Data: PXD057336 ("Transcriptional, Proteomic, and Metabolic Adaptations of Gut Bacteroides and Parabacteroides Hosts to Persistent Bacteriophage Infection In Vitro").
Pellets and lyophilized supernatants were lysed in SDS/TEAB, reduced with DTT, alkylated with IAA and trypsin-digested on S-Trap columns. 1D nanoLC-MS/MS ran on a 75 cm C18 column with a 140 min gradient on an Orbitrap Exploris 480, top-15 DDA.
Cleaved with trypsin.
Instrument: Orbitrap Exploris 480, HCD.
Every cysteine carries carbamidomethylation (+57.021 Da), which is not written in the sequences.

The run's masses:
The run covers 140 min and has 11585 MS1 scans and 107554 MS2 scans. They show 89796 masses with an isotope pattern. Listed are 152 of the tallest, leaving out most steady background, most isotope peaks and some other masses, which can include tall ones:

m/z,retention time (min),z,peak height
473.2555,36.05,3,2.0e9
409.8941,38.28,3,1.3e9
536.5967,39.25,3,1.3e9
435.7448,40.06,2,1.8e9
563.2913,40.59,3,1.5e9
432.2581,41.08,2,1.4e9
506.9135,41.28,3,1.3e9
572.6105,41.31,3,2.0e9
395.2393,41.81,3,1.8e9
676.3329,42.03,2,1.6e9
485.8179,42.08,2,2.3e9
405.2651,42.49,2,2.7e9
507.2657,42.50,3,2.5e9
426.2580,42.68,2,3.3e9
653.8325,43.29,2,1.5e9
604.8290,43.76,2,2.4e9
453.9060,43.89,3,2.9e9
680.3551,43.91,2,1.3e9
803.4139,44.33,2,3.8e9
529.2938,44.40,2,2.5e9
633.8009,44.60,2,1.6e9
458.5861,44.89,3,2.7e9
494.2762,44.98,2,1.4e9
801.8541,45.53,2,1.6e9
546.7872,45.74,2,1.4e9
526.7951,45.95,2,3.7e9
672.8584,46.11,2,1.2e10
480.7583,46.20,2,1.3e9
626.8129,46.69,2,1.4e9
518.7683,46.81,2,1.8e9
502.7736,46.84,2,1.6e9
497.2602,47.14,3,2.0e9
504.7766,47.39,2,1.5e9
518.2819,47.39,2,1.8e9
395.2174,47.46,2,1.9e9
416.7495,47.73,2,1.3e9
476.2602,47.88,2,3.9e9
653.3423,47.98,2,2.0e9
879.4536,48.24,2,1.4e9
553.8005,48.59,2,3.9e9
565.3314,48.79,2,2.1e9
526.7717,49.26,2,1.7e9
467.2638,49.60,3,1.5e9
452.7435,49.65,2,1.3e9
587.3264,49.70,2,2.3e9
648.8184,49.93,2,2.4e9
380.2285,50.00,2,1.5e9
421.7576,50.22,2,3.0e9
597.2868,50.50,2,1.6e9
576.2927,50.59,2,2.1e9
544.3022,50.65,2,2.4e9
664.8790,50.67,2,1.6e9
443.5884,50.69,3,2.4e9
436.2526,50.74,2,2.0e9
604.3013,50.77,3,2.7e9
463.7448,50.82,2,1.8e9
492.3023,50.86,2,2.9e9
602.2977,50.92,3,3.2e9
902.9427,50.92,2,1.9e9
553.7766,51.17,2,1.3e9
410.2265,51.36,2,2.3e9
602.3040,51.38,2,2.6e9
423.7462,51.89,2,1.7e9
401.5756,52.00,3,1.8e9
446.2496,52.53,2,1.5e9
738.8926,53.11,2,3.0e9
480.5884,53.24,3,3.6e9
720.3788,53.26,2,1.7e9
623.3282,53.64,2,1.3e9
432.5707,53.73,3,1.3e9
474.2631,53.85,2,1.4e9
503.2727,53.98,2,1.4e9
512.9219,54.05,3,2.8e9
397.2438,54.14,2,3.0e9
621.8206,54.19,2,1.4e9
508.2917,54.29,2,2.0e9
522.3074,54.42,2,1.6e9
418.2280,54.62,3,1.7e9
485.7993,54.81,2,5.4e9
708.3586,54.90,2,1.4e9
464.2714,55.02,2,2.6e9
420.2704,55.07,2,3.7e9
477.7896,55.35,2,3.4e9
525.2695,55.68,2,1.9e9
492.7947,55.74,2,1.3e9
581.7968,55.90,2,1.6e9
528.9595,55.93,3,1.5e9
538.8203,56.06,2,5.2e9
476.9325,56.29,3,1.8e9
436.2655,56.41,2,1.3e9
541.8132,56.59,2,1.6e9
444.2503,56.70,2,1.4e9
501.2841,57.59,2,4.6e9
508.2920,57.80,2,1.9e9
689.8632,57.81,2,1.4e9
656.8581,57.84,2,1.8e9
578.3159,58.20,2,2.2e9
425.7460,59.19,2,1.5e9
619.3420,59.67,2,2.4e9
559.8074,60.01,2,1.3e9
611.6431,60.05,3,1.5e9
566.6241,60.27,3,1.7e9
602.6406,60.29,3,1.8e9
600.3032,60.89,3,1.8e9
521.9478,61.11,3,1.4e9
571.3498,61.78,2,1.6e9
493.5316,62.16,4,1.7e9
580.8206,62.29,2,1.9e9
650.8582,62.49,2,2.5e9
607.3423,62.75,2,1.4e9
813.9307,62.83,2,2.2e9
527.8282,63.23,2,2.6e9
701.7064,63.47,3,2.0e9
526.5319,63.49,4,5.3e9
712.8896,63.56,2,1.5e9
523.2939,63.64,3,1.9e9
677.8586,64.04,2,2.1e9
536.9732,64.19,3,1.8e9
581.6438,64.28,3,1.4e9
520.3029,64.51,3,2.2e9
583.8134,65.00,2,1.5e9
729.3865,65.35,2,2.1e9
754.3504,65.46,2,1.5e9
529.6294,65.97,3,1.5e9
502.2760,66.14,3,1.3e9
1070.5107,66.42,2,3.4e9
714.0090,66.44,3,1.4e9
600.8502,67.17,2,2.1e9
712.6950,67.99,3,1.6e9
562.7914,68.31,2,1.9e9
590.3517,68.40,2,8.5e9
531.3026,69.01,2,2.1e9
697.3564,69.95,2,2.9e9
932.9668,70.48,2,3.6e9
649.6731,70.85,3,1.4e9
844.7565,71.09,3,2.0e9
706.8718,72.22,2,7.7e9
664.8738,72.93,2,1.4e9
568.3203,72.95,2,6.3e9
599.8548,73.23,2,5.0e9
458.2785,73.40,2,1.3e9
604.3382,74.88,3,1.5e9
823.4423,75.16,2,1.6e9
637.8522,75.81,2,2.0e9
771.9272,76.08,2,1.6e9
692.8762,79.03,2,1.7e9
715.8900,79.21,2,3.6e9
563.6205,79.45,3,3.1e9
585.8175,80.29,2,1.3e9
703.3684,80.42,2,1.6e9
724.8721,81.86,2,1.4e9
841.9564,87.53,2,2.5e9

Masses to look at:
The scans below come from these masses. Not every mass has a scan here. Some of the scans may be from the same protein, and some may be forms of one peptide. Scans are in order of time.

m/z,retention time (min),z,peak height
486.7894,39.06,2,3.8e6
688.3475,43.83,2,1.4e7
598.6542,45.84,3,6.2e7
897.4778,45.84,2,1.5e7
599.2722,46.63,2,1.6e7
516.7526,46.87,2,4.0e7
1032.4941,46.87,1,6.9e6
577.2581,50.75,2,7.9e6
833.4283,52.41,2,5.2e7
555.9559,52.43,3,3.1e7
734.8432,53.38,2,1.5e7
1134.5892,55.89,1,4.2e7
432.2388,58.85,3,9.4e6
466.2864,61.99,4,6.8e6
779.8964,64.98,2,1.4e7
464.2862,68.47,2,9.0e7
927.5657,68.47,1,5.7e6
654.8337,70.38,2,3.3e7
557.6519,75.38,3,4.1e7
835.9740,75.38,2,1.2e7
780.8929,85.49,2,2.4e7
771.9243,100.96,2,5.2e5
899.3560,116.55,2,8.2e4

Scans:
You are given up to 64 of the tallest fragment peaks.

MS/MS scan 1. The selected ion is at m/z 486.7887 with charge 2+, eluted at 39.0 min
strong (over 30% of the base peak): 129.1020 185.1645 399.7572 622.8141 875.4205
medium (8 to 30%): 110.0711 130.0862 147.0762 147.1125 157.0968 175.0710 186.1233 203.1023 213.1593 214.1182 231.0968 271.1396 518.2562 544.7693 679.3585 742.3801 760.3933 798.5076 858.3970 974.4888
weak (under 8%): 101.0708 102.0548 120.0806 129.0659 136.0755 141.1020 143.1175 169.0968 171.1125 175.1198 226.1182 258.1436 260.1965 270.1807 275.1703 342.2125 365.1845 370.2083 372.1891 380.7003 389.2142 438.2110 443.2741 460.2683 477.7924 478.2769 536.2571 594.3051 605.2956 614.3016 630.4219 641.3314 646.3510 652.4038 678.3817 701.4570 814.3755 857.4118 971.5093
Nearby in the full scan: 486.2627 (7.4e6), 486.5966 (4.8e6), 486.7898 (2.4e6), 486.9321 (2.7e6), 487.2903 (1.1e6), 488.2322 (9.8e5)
Identified fragments:
ion	m/z
y1 +K	147.1125
y2 +L	260.1965
y5 +KEL	630.4219
y6 +A	701.4570
y7 +P	798.5076
y7(2+)	399.7572
y8(2+) +S	443.2741
b2 +SS	175.0710
y1-H2O	129.1020
y1-NH3	130.0862
a2	147.0762
precursor-NH3(2+)	478.2769
internal PAKELL	652.4038
E immonium	102.0548
Possible identities: {"SSPAKELLK": 0.99}

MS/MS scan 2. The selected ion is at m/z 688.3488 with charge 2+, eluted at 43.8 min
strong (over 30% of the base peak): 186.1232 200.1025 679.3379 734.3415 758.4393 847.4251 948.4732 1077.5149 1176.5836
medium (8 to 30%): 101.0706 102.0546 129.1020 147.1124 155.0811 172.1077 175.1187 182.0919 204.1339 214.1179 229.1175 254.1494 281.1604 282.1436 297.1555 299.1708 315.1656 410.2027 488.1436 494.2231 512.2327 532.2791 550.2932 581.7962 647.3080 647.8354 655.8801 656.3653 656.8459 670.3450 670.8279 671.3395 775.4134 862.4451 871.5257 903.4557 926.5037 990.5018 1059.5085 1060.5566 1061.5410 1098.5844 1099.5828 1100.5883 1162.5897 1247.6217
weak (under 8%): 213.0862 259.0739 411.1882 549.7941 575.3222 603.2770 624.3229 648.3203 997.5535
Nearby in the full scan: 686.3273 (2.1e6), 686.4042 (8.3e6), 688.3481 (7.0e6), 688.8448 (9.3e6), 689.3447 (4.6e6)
Identified fragments:
ion	m/z
y1 +R	175.1187
y5	532.2791
y6 +D	647.3080
y7 +S	734.3415
y8 +L	847.4251
y9 +T	948.4732
y10 +E	1077.5149
y11 +V	1176.5836
y12 +A	1247.6217
b2 +QA	200.1025
b3 +V	299.1708
y10-H2O	1059.5085
b2-H2O	182.0919
b3-H2O	281.1604
b3-NH3	282.1436
b4-H2O	410.2027
b4-NH3	411.1882
b5-NH3	512.2327
a1	101.0706
a2	172.1077
precursor-H2O(2+)	679.3379
internal VE	229.1175
E immonium	102.0546
Possible identities: {"QAVETLSDANATR": 0.90}
Likely also present: NVTAGASPM(+15.99)DIKR (2+, m/z 688.35): b2 214.1179, b3 315.1656, y6 775.4134, y7 862.4451, y9 990.5018, y10 1061.5410, y11 1162.5897

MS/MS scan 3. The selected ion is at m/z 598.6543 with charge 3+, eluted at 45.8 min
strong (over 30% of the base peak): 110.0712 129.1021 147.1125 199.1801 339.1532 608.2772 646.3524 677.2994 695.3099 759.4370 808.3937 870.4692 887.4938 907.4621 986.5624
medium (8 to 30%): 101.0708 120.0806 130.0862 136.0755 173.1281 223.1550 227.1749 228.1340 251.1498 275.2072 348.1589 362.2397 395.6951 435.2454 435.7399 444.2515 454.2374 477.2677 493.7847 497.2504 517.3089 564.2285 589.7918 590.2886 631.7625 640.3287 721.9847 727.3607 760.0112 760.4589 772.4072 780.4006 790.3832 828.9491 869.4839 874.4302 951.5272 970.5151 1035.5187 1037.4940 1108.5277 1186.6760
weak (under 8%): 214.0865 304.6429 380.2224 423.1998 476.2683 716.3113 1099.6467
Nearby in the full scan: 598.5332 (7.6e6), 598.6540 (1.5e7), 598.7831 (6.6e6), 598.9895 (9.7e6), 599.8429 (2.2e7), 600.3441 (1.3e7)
Identified fragments:
ion	m/z
y1 +K	147.1125
y2 +K	275.2072
y4 +NQ	517.3089
y5 +E	646.3524
y6 +I	759.4370
y6(2+)	380.2224
y7 +Q	887.4938
y7(2+)	444.2515
y8 +V	986.5624
y8(2+)	493.7847
y9 +I	1099.6467
y10 +S	1186.6760
y14(2+)	772.4072
y15(2+) +L	828.9491
b2 +HL	251.1498
b4 +GD	423.1998
b6 +GQ	608.2772
b6(2+)	304.6429
b7 +S	695.3099
b7(2+)	348.1589
b8 +I	808.3937
b9 +V	907.4621
b9(2+)	454.2374
b10 +Q	1035.5187
y1-H2O	129.1021
y1-NH3	130.0862
y7-H2O	869.4839
y7-NH3	870.4692
y7-H2O(2+)	435.2454
y7-NH3(2+)	435.7399
b7-H2O	677.2994
b7-H2O(2+)	339.1532
b8-H2O	790.3832
b8-H2O(2+)	395.6951
a2	223.1550
a8	780.4006
internal VQ	228.1340
Q immonium	101.0708
H immonium	110.0712
Possible identities: {"HLGDGQSIVQIENQKK": 0.99}
Likely also present: IIGDNTDKHCQAYFSYDSKK (4+, m/z 598.28): b2 227.1749, y3 362.2397, y4 477.2677, y5 640.3287, y6 727.3607, y7 874.4302, y8 1037.4940, y9 1108.5277

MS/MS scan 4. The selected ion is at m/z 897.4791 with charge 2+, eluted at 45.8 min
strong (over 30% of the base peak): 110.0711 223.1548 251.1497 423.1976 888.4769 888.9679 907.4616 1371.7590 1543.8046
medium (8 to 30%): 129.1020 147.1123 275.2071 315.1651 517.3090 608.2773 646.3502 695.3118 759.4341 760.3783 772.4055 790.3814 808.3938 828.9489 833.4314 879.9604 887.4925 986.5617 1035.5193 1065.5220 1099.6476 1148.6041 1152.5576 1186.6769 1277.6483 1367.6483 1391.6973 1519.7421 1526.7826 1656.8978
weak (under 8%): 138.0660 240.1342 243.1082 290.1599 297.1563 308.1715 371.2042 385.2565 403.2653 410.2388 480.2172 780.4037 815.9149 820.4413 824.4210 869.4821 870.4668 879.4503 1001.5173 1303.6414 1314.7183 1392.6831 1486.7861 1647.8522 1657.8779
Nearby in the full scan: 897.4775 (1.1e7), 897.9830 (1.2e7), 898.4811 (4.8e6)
The same neutral mass as scan 3, at another charge and at about the same time. Recurring here: that scan's y5, y6, y7, y8, y9, y10, y14(2+) and y15(2+).
Identified fragments:
ion	m/z
y1 +K	147.1123
y2 +K	275.2071
y3 +Q	403.2653
y4 +N	517.3090
y5 +E	646.3502
y6 +I	759.4341
y7 +Q	887.4925
y8 +V	986.5617
y9 +I	1099.6476
y10 +S	1186.6769
y12 +GQ	1371.7590
y13 +D	1486.7861
y14 +G	1543.8046
y14(2+)	772.4055
y15 +L	1656.8978
y15(2+)	828.9489
b2 +HL	251.1497
b3 +G	308.1715
b4 +D	423.1976
b5 +G	480.2172
b6 +Q	608.2773
b7 +S	695.3118
b8 +I	808.3938
b9 +V	907.4616
b10 +Q	1035.5193
b11 +I	1148.6041
b12 +E	1277.6483
b13 +N	1391.6973
b14 +Q	1519.7421
b14(2+)	760.3783
b15 +K	1647.8522
b15(2+)	824.4210
y1-H2O	129.1020
y3-H2O	385.2565
y7-H2O	869.4821
y7-NH3	870.4668
y14-NH3	1526.7826
y15-NH3(2+)	820.4413
b3-H2O	290.1599
b8-H2O	790.3814
b15-NH3(2+)	815.9149
a2	223.1548
a8	780.4037
precursor-H2O(2+)	888.4769
precursor-NH3(2+)	888.9679
internal NQ	243.1082
internal NQK	371.2042
H immonium	110.0711
Possible identities: {"HLGDGQSIVQIENQKK": 0.99}
Likely also present: VNTISQSPTM(+15.99)TTAGSGVK (2+, m/z 897.94): b3 315.1651, y11 1065.5220, y12 1152.5576, y14 1367.6483

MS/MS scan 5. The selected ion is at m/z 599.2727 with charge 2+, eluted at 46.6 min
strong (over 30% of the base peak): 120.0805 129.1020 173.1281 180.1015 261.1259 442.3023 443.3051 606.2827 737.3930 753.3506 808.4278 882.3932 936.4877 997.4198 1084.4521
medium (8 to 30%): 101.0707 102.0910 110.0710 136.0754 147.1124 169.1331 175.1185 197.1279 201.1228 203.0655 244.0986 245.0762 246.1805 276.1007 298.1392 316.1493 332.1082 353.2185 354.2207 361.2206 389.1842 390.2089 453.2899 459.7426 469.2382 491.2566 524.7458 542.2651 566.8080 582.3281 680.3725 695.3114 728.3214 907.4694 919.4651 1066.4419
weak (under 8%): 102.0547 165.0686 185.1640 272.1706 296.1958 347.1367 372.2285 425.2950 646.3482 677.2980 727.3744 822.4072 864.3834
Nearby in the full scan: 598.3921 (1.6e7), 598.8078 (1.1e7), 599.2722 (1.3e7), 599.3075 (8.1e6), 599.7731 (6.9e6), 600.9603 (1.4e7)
Identified fragments:
ion	m/z
y1 +R	175.1185
y3 +TN	390.2089
y4 +T	491.2566
y5 +D	606.2827
y6 +F	753.3506
y7 +E	882.3932
y8 +D	997.4198
y9 +S	1084.4521
b2 +LS	201.1228
b3 +D	316.1493
y7-H2O	864.3834
y9-H2O	1066.4419
b3-H2O	298.1392
a2	173.1281
internal SDE	332.1082
E immonium	102.0547
F immonium	120.0805
Possible identities: {"LSDEFDTTNR": 0.99}

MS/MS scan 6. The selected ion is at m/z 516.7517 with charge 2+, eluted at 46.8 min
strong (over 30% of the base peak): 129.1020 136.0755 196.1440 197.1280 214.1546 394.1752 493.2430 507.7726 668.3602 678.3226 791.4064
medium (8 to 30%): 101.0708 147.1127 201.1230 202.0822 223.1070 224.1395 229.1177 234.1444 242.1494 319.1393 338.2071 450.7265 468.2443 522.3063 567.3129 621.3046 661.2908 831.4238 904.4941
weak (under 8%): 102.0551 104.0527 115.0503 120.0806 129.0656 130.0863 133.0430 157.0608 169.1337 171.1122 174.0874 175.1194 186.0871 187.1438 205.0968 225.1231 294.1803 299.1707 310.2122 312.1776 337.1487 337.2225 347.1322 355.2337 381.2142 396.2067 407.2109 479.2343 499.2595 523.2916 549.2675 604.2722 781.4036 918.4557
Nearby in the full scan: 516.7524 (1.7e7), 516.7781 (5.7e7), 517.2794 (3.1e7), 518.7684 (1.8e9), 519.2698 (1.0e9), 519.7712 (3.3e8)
Identified fragments:
ion	m/z
y1 +K	147.1127
y2 +F	294.1803
y3 +S	381.2142
y4 +S	468.2443
y5 +V	567.3129
y6 +T	668.3602
y7 +Y	831.4238
y8 +S	918.4557
b2 +GG	115.0503
b3 +S	202.0822
y1-H2O	129.1020
y1-NH3	130.0863
y7-H2O(2+)	407.2109
y8-H2O(2+)	450.7265
y9-H2O(2+)	479.2343
b4-H2O	347.1322
a3	174.0874
F immonium	120.0806
Y immonium	136.0755
Possible identities: {"GGSYTVSSFK": 0.99}
Likely also present: QLLGQVCSK (2+, m/z 516.78): y2 234.1444, b2 242.1494, b3 355.2337, y3 394.1752, y4 493.2430, y5 621.3046, y6 678.3226, y7 791.4064, y8 904.4941

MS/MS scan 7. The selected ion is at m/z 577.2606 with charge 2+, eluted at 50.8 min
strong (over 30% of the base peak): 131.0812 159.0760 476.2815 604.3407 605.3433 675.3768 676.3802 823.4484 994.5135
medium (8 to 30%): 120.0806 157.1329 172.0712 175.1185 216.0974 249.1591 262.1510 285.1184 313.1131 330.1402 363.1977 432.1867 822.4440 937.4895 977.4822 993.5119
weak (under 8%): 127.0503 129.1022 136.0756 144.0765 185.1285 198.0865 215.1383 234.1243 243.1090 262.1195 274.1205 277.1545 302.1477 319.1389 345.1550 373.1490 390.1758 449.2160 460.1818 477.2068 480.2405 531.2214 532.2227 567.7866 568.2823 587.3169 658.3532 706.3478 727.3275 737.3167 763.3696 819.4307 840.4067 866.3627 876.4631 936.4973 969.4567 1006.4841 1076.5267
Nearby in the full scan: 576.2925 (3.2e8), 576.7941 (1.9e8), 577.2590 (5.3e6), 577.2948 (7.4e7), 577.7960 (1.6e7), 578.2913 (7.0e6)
Identified fragments:
ion	m/z
y1 +R	175.1185
y7	737.3167
y8 +E	866.3627
y3-NH3	330.1402
F immonium	120.0806
Possible identities: {"SSIEAFGDDGR": 0.90}
Likely also present: SAGNFAQLTSR (2+, m/z 576.29): b2 159.0760, b3 216.0974, y2 262.1510, y3 363.1977, y4 476.2815, b5 477.2068, y5 604.3407, y6 675.3768, y7 822.4440, y9 993.5119

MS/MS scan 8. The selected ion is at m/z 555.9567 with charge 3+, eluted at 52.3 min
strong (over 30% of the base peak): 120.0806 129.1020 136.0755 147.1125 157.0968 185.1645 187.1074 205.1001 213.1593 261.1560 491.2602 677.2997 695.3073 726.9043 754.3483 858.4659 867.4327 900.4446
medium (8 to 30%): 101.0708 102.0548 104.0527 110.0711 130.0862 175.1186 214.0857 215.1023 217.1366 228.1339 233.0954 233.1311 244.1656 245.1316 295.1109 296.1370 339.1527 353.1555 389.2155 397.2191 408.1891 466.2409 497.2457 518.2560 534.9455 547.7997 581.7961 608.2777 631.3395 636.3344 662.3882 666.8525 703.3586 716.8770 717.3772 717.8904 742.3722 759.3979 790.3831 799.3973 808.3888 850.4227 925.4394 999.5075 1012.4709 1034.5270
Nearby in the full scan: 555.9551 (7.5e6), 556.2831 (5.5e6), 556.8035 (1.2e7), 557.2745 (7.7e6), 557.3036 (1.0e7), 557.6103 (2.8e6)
Compared with scan 3, this peptide measures about 128.09 Da lighter. Shared peaks include that scan's b6, b7, b8 and y1. Moved by the same mass: that scan's y4 to 389.2155 (y3 here), y5 to 518.2560 (y4 here), y6 to 631.3395 (y5 here), y7 to 759.3979 (y6 here), y8 to 858.4659 (y7 here).
Identified fragments:
ion	m/z
y1 +K	147.1125
y3 +NQ	389.2155
y4 +E	518.2560
y5 +I	631.3395
y6 +Q	759.3979
y7 +V	858.4659
b6	608.2777
b7 +S	695.3073
b8 +I	808.3888
y1-H2O	129.1020
y1-NH3	130.0862
y6-NH3	742.3722
b7-H2O	677.2997
b7-H2O(2+)	339.1527
b8-H2O	790.3831
Q immonium	101.0708
E immonium	102.0548
H immonium	110.0711
Possible identities: {"HLGDGQSIVQIENQK": 0.98}
Likely also present: LVTYATYGPK (2+, m/z 556.80): b2 213.1593, y2 244.1656, y6 636.3344, y7 799.3973, y8 900.4446, y9 999.5075

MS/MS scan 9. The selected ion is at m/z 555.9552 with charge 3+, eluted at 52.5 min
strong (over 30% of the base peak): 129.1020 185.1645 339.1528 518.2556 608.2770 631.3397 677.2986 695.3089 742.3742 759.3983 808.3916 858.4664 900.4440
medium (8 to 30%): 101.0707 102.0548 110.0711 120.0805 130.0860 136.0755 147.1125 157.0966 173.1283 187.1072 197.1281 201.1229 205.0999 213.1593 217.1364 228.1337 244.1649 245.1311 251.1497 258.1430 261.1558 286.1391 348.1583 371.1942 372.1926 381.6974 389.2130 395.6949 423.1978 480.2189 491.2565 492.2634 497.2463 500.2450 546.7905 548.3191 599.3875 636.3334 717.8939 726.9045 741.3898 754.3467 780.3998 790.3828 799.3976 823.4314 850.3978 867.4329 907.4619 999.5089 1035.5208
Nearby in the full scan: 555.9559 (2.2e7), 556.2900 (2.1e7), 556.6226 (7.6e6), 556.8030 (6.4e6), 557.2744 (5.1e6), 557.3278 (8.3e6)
Same precursor as scan 8 and at about the same time. Shared peaks include scan 8's b7, b8, y1, y3, y4, y5, y6 and y7.
Identified fragments:
ion	m/z
y1 +K	147.1125
y3 +NQ	389.2130
y4 +E	518.2556
y5 +I	631.3397
y6 +Q	759.3983
y7 +V	858.4664
b2 +HL	251.1497
b4 +GD	423.1978
b5 +G	480.2189
b6 +Q	608.2770
b7 +S	695.3089
b7(2+)	348.1583
b8 +I	808.3916
b9 +V	907.4619
b10 +Q	1035.5208
y1-H2O	129.1020
y1-NH3	130.0860
y2-NH3	258.1430
y4-H2O	500.2450
y6-H2O	741.3898
y6-NH3	742.3742
y6-H2O(2+)	371.1942
b7-H2O	677.2986
b7-H2O(2+)	339.1528
b8-H2O	790.3828
b8-H2O(2+)	395.6949
a8	780.3998
internal SI-CO	173.1283
internal SI	201.1229
internal VQ	228.1337
internal LGD	286.1391
Q immonium	101.0707
E immonium	102.0548
H immonium	110.0711
Possible identities: {"HLGDGQSIVQIENQK": 0.99}
Likely also present: LVTYATYGPK (2+, m/z 556.80): b2 213.1593, y2 244.1649, y6 636.3334, y7 799.3976, y8 900.4440, y9 999.5089

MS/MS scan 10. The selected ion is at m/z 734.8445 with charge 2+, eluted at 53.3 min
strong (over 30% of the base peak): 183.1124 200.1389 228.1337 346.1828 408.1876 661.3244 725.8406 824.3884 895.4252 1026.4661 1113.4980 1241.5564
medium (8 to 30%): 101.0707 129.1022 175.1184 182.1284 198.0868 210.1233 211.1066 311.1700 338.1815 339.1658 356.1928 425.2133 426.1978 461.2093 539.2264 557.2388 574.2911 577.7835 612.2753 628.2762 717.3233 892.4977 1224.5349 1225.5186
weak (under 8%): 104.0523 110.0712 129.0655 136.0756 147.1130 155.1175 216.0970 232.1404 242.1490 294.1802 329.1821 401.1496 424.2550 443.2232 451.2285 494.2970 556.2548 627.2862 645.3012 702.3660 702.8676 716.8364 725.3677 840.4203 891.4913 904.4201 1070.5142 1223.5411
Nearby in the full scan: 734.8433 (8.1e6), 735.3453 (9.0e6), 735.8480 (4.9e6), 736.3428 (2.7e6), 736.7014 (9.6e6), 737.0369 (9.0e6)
Identified fragments:
ion	m/z
y1 +R	175.1184
y2 +G	232.1404
y3 +N	346.1828
y4 +D	461.2093
y5 +L	574.2911
y6 +S	661.3244
y7 +Y	824.3884
y8 +A	895.4252
y9 +M	1026.4661
y10 +S	1113.4980
y11 +Q	1241.5564
b2 +QV	228.1337
b3 +Q	356.1928
b4 +S	443.2232
b6 +MA	645.3012
y11-H2O	1223.5411
y11-NH3	1224.5349
y11-H2O(2+)	612.2753
b2-H2O	210.1233
b2-NH3	211.1066
b3-H2O	338.1815
b3-NH3	339.1658
b4-H2O	425.2133
b4-NH3	426.1978
b5-H2O	556.2548
b5-NH3	557.2388
b6-H2O	627.2862
b6-NH3	628.2762
a1	101.0707
a2	200.1389
precursor-H2O(2+)	725.8406
internal QS-H2O	198.0868
internal QS	216.0970
M immonium	104.0523
Y immonium	136.0756
Possible identities: {"QVQSMAYSLDNGR": 0.99}

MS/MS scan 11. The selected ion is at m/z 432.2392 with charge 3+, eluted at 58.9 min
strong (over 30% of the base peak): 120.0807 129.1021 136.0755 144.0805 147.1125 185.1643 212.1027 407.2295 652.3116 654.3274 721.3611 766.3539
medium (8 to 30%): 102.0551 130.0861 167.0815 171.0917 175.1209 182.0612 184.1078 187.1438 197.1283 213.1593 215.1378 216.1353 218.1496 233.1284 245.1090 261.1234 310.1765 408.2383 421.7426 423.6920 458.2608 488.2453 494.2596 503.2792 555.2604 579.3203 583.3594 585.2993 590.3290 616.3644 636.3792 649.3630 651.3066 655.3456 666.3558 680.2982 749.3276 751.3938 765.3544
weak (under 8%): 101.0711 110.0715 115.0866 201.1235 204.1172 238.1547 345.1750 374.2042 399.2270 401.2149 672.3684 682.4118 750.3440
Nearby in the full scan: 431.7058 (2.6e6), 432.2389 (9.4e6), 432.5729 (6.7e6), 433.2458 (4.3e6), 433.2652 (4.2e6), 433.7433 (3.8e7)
Identified fragments: none made
Possible identities: no confident match

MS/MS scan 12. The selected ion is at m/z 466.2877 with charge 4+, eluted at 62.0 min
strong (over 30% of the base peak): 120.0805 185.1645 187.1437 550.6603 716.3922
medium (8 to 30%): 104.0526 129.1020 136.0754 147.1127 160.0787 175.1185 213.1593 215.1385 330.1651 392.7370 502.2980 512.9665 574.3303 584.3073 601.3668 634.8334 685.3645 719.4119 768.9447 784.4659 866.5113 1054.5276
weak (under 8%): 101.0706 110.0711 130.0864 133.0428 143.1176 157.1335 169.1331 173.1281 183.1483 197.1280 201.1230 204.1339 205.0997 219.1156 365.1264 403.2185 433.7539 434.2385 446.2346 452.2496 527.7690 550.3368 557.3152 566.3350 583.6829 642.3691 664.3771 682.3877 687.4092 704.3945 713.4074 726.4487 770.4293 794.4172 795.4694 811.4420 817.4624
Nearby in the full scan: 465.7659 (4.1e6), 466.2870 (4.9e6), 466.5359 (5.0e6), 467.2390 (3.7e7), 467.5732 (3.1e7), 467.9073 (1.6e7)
Identified fragments:
ion	m/z
y1 +R	175.1185
y4 +EAA	446.2346
y5 +K	574.3303
y6 +L	687.4092
y7 +P	784.4659
y7(2+)	392.7370
y13(2+)	719.4119
y14(2+) +V	768.9447
y14(3+)	512.9665
y15(3+) +L	550.6603
y16(3+) +V	583.6829
b2 +LV	213.1593
y16-NH3(2+)	866.5113
a2	185.1645
Possible identities: {"LVLVSRPEIAPLKEAAR": 0.99}
Likely also present: TLDVVLDR (2+, m/z 465.76): b2 215.1385, b3 330.1651, y4 502.2980, y5 601.3668, y6 716.3922

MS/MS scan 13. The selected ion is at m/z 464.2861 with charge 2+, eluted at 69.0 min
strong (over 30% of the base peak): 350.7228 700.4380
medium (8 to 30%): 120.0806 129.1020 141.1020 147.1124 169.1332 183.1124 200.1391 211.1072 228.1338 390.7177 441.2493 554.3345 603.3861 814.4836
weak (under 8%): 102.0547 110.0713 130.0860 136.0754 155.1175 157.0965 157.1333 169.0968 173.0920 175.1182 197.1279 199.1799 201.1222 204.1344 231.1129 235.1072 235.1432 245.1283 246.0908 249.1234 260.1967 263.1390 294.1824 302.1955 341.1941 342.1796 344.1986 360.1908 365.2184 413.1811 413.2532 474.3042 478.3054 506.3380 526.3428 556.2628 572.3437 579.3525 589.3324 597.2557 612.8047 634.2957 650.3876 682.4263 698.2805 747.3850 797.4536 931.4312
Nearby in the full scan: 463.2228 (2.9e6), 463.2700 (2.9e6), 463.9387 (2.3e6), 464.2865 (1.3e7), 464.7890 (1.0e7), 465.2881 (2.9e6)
Identified fragments:
ion	m/z
y1 +K	147.1124
y2 +I	260.1967
y4 +FV	506.3380
y5 +P	603.3861
y5(2+)	302.1955
y6 +P	700.4380
y6(2+)	350.7228
y7 +N	814.4836
b2 +IN	228.1338
y1-H2O	129.1020
y1-NH3	130.0860
y7-NH3	797.4536
b2-NH3	211.1072
a2	200.1391
internal PF	245.1283
internal PPF	342.1796
internal PFV	344.1986
internal PPFV	441.2493
internal PPFVI	554.3345
F immonium	120.0806
Possible identities: {"INPPFVIK": 0.99}

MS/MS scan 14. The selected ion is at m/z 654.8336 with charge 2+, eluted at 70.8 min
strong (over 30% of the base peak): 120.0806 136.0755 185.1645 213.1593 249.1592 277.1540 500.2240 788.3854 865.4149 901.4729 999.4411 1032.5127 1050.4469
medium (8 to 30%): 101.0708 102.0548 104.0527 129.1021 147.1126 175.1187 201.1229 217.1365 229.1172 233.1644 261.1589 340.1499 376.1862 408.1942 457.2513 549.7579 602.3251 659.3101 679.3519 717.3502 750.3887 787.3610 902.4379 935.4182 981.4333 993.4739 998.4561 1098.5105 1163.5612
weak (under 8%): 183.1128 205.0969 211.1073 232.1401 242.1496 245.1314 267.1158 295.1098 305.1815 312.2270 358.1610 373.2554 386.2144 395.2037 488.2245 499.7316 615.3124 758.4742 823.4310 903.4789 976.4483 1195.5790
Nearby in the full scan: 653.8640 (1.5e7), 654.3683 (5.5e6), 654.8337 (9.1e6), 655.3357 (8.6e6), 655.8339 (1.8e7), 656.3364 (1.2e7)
Identified fragments:
ion	m/z
y1 +R	175.1187
y3 +VV	373.2554
y5 +ND	602.3251
y6 +D	717.3502
y7 +A	788.3854
y8 +I	901.4729
y9 +M	1032.5127
y10 +Y	1195.5790
b2 +LY	277.1540
b3 +M	408.1942
a2	249.1592
M immonium	104.0527
Y immonium	136.0755
Possible identities: {"LYMIADNDVVR": 0.99}
Likely also present: FLDFESDAPNR (2+, m/z 655.80): b2 261.1589, b3 376.1862, y3 386.2144, y4 457.2513, y6 659.3101, y8 935.4182, y9 1050.4469

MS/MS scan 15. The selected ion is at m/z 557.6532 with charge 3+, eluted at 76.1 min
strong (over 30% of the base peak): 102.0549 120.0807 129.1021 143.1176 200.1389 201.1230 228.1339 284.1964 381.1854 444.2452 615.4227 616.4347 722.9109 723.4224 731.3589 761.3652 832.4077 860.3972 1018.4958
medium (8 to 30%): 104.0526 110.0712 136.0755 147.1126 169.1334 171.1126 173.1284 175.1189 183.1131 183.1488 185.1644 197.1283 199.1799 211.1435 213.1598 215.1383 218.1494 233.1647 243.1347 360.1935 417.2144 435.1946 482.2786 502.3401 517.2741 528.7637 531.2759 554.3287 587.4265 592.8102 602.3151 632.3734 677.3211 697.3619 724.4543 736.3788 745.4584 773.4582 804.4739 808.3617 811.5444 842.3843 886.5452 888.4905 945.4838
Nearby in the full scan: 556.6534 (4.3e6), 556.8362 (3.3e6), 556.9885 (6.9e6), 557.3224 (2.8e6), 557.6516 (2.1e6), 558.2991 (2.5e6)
Identified fragments:
ion	m/z
y1 +K	147.1126
y2 +A	218.1494
y4 +PE	444.2452
y5 +S	531.2759
y6 +A	602.3151
y7 +E	731.3589
y8 +E	860.3972
y10(2+) +PV	528.7637
b4	502.3401
b5 +L	615.4227
b7 +PV	811.5444
y1-H2O	129.1021
y2-H2O	200.1389
y2-NH3	201.1230
y8-H2O	842.3843
a5	587.4265
E immonium	102.0549
F immonium	120.0807
Possible identities: {"KFLLLPVEEASPEAK": 0.90}
Likely also present: GLLAPM(+15.99)PWSK (2+, m/z 558.30): b2 171.1126, b3 284.1964, y4 517.2741, y6 761.3652, y7 832.4077, y8 945.4838

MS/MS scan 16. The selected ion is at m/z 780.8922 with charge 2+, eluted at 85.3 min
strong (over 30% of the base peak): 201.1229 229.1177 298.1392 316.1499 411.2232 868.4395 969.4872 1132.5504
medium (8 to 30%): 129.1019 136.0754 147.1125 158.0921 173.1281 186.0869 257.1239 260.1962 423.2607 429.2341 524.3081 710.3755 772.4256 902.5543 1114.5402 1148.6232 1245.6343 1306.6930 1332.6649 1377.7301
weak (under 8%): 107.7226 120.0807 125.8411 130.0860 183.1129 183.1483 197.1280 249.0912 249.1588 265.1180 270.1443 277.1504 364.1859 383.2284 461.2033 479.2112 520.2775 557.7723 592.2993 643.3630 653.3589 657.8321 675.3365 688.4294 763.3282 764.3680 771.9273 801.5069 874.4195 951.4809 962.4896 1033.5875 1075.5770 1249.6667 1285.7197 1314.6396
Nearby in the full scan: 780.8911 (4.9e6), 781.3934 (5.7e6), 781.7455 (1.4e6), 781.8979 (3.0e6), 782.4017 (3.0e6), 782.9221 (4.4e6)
Identified fragments:
ion	m/z
y1 +K	147.1125
y2 +L	260.1962
y3 +Y	423.2607
y4 +T	524.3081
y6 +GE	710.3755
y8 +SA	868.4395
y9 +T	969.4872
y10 +Y	1132.5504
y11 +L	1245.6343
y12 +S	1332.6649
b2 +DL	229.1177
b3 +S	316.1499
b4 +L	429.2341
b5 +Y	592.2993
y1-H2O	129.1019
y1-NH3	130.0860
y9-H2O	951.4809
y10-H2O	1114.5402
y10-H2O(2+)	557.7723
y12-H2O(2+)	657.8321
b3-H2O	298.1392
b4-H2O	411.2232
b6-H2O	675.3365
a2	201.1229
internal YT	265.1180
internal SLY	364.1859
Y immonium	136.0754
Possible identities: {"DLSLYTSAGETYLK": 0.99}

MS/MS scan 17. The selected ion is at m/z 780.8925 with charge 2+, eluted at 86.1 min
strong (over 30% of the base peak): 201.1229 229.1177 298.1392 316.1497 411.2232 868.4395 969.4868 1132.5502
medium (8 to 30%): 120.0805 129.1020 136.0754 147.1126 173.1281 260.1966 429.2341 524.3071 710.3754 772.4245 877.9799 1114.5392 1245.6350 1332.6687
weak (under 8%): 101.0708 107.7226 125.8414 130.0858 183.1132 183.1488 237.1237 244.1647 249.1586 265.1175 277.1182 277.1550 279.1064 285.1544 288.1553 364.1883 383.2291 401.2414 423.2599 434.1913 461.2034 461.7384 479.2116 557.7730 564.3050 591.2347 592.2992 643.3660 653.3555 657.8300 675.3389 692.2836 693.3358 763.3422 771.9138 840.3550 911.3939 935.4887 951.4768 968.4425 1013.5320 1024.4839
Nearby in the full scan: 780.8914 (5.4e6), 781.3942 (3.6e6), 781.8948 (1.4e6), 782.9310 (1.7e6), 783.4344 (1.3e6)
The same precursor as scan 16. Recurring here: that scan's y3, y4, y6, y8, y9, y10, y11 and y12.
Identified fragments:
ion	m/z
y1 +K	147.1126
y2 +L	260.1966
y3 +Y	423.2599
y4 +T	524.3071
y5 +E	653.3555
y6 +G	710.3754
y8 +SA	868.4395
y9 +T	969.4868
y10 +Y	1132.5502
y11 +L	1245.6350
y12 +S	1332.6687
b2 +DL	229.1177
b3 +S	316.1497
b4 +L	429.2341
b5 +Y	592.2992
y1-H2O	129.1020
y1-NH3	130.0858
y9-H2O	951.4768
y10-H2O	1114.5392
y10-H2O(2+)	557.7730
y12-H2O(2+)	657.8300
b3-H2O	298.1392
b4-H2O	411.2232
b6-H2O	675.3389
a2	201.1229
a3	288.1553
a4	401.2414
a5	564.3050
internal YT-CO	237.1237
internal LY-CO	249.1586
internal YT	265.1175
internal LY	277.1550
internal SLY	364.1883
Y immonium	136.0754
Possible identities: {"DLSLYTSAGETYLK": 0.99}

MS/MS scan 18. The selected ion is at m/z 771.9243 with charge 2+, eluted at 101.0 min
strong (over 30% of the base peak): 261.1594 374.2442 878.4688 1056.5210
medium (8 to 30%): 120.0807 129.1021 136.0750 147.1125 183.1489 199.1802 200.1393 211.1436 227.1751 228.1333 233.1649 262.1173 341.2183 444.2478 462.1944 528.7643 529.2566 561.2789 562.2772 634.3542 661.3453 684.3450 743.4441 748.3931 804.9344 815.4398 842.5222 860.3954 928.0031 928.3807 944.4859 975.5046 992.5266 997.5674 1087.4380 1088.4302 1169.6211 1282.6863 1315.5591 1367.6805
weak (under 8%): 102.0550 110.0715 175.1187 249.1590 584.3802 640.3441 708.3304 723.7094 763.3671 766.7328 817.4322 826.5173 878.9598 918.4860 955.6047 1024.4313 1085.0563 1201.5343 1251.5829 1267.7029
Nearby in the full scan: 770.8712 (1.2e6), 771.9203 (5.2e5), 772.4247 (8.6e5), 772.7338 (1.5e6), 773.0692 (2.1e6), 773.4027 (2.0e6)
Compared with scan 15, the neutral mass is about 128.10 Da lighter. Shared peaks include that scan's y1, y4, y8 and y10(2+). Shifted by that mass: that scan's b4 to 374.2442 (b3 here).
Identified fragments:
ion	m/z
y1 +K	147.1125
y4 +PEA	444.2478
y8	860.3954
y10 +PV	1056.5210
y10(2+)	528.7643
y12 +LL	1282.6863
b2 +FL	261.1594
b3 +L	374.2442
b5 +LP	584.3802
y1-H2O	129.1021
y2-H2O	200.1393
a2	233.1649
E immonium	102.0550
F immonium	120.0807
Possible identities: {"FLLLPVEEASPEAK": 0.99}
Likely also present: FGGAEVFIKPASHGTGVVAGGAMR (3+, m/z 772.73): y1 175.1187, b3 262.1173, y6 562.2772, y7 661.3453, b7 708.3304, y9 817.4322, y10 918.4860, y11 975.5046, y15 1367.6805

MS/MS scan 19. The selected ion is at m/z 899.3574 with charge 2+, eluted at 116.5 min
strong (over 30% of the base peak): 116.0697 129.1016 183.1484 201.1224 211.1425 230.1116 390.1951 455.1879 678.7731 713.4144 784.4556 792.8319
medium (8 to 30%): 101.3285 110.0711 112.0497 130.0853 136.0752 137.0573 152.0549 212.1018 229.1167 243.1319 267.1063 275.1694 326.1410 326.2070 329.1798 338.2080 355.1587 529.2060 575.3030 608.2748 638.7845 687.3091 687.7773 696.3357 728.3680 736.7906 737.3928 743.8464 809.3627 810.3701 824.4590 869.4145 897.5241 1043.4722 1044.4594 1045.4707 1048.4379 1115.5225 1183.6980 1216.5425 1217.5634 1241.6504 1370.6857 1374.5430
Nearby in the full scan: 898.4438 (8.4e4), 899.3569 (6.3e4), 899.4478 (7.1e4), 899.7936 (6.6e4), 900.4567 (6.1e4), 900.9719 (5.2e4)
Identified fragments:
ion	m/z
y5	687.3091
y11-H2O(2+)	687.7773
Y immonium	136.0752
Possible identities: {"EEM(+15.99)ARSEDM(+15.99)GEYYR": 0.55}
Likely also present: TSHEIQKIEM(+15.99)LENDDLAPLIDQK (3+, m/z 899.45): y2 275.1694, y3 390.1951, b4 455.1879, b6 696.3357, y6 713.4144, y7 784.4556, y12 1370.6857

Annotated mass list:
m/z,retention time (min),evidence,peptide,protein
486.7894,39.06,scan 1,SSPAKELLK,DUF4980 domain-containing protein (A0AAQ0LMR9)
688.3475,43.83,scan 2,QAVETLSDANATR,arsA
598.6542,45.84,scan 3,HLGDGQSIVQIENQKK,DUF4980 domain-containing protein (A0AAQ0LMR9)
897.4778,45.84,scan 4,HLGDGQSIVQIENQKK,DUF4980 domain-containing protein (A0AAQ0LMR9)
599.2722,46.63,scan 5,LSDEFDTTNR,DUF4980 domain-containing protein (A0AAQ0LMR9)
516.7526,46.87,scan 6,GGSYTVSSFK,DUF4980 domain-containing protein (A0AAQ0LMR9)
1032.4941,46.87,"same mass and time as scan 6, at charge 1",GGSYTVSSFK,DUF4980 domain-containing protein (A0AAQ0LMR9)
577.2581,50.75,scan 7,SSIEAFGDDGR,DUF4980 domain-containing protein (A0AAQ0LMR9)
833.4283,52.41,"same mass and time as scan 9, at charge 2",HLGDGQSIVQIENQK,DUF4980 domain-containing protein (A0AAQ0LMR9)
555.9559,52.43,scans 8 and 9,HLGDGQSIVQIENQK,DUF4980 domain-containing protein (A0AAQ0LMR9)
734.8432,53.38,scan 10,QVQSMAYSLDNGR,DUF4980 domain-containing protein (A0AAQ0LMR9)
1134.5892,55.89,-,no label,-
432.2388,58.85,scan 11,no label,-
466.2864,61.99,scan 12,LVLVSRPEIAPLKEAAR,arsA
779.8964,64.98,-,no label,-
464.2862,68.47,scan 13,INPPFVIK,DUF4980 domain-containing protein (A0AAQ0LMR9)
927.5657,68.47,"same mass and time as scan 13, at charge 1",INPPFVIK,DUF4980 domain-containing protein (A0AAQ0LMR9)
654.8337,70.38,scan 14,LYMIADNDVVR,DUF4980 domain-containing protein (A0AAQ0LMR9)
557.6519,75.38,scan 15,KFLLLPVEEASPEAK,DUF4980 domain-containing protein (A0AAQ0LMR9)
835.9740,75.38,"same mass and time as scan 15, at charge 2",KFLLLPVEEASPEAK,DUF4980 domain-containing protein (A0AAQ0LMR9)
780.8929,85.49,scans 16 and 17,DLSLYTSAGETYLK,DUF4980 domain-containing protein (A0AAQ0LMR9)
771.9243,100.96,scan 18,FLLLPVEEASPEAK,DUF4980 domain-containing protein (A0AAQ0LMR9)
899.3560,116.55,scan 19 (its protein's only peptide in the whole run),EEM(+15.99)ARSEDM(+15.99)GEYYR (uncertain),"UDP-glucose 4-epimerase (A0A1Y4ILW6), if the peptide is right (rests on one peptide)"

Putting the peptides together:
- Scans 1, 3, 4, 5, 6, 7, 8, 9, 10, 13, 14, 15, 16, 17 and 18: 12 peptides of DUF4980 domain-containing protein (DWX27_14135, A0AAQ0LMR9, Bacteroides intestinalis). These scans cover residues 30-78, 124-133, 237-249, 426-448, 554-564 and 586-595 of its 600 residues.
- Scans 2 and 12: 2 peptides of arsenite-transporting ATPase (arsA, A0AAQ0LP24, Bacteroides intestinalis). These scans cover residues 192-221 of its 570 residues.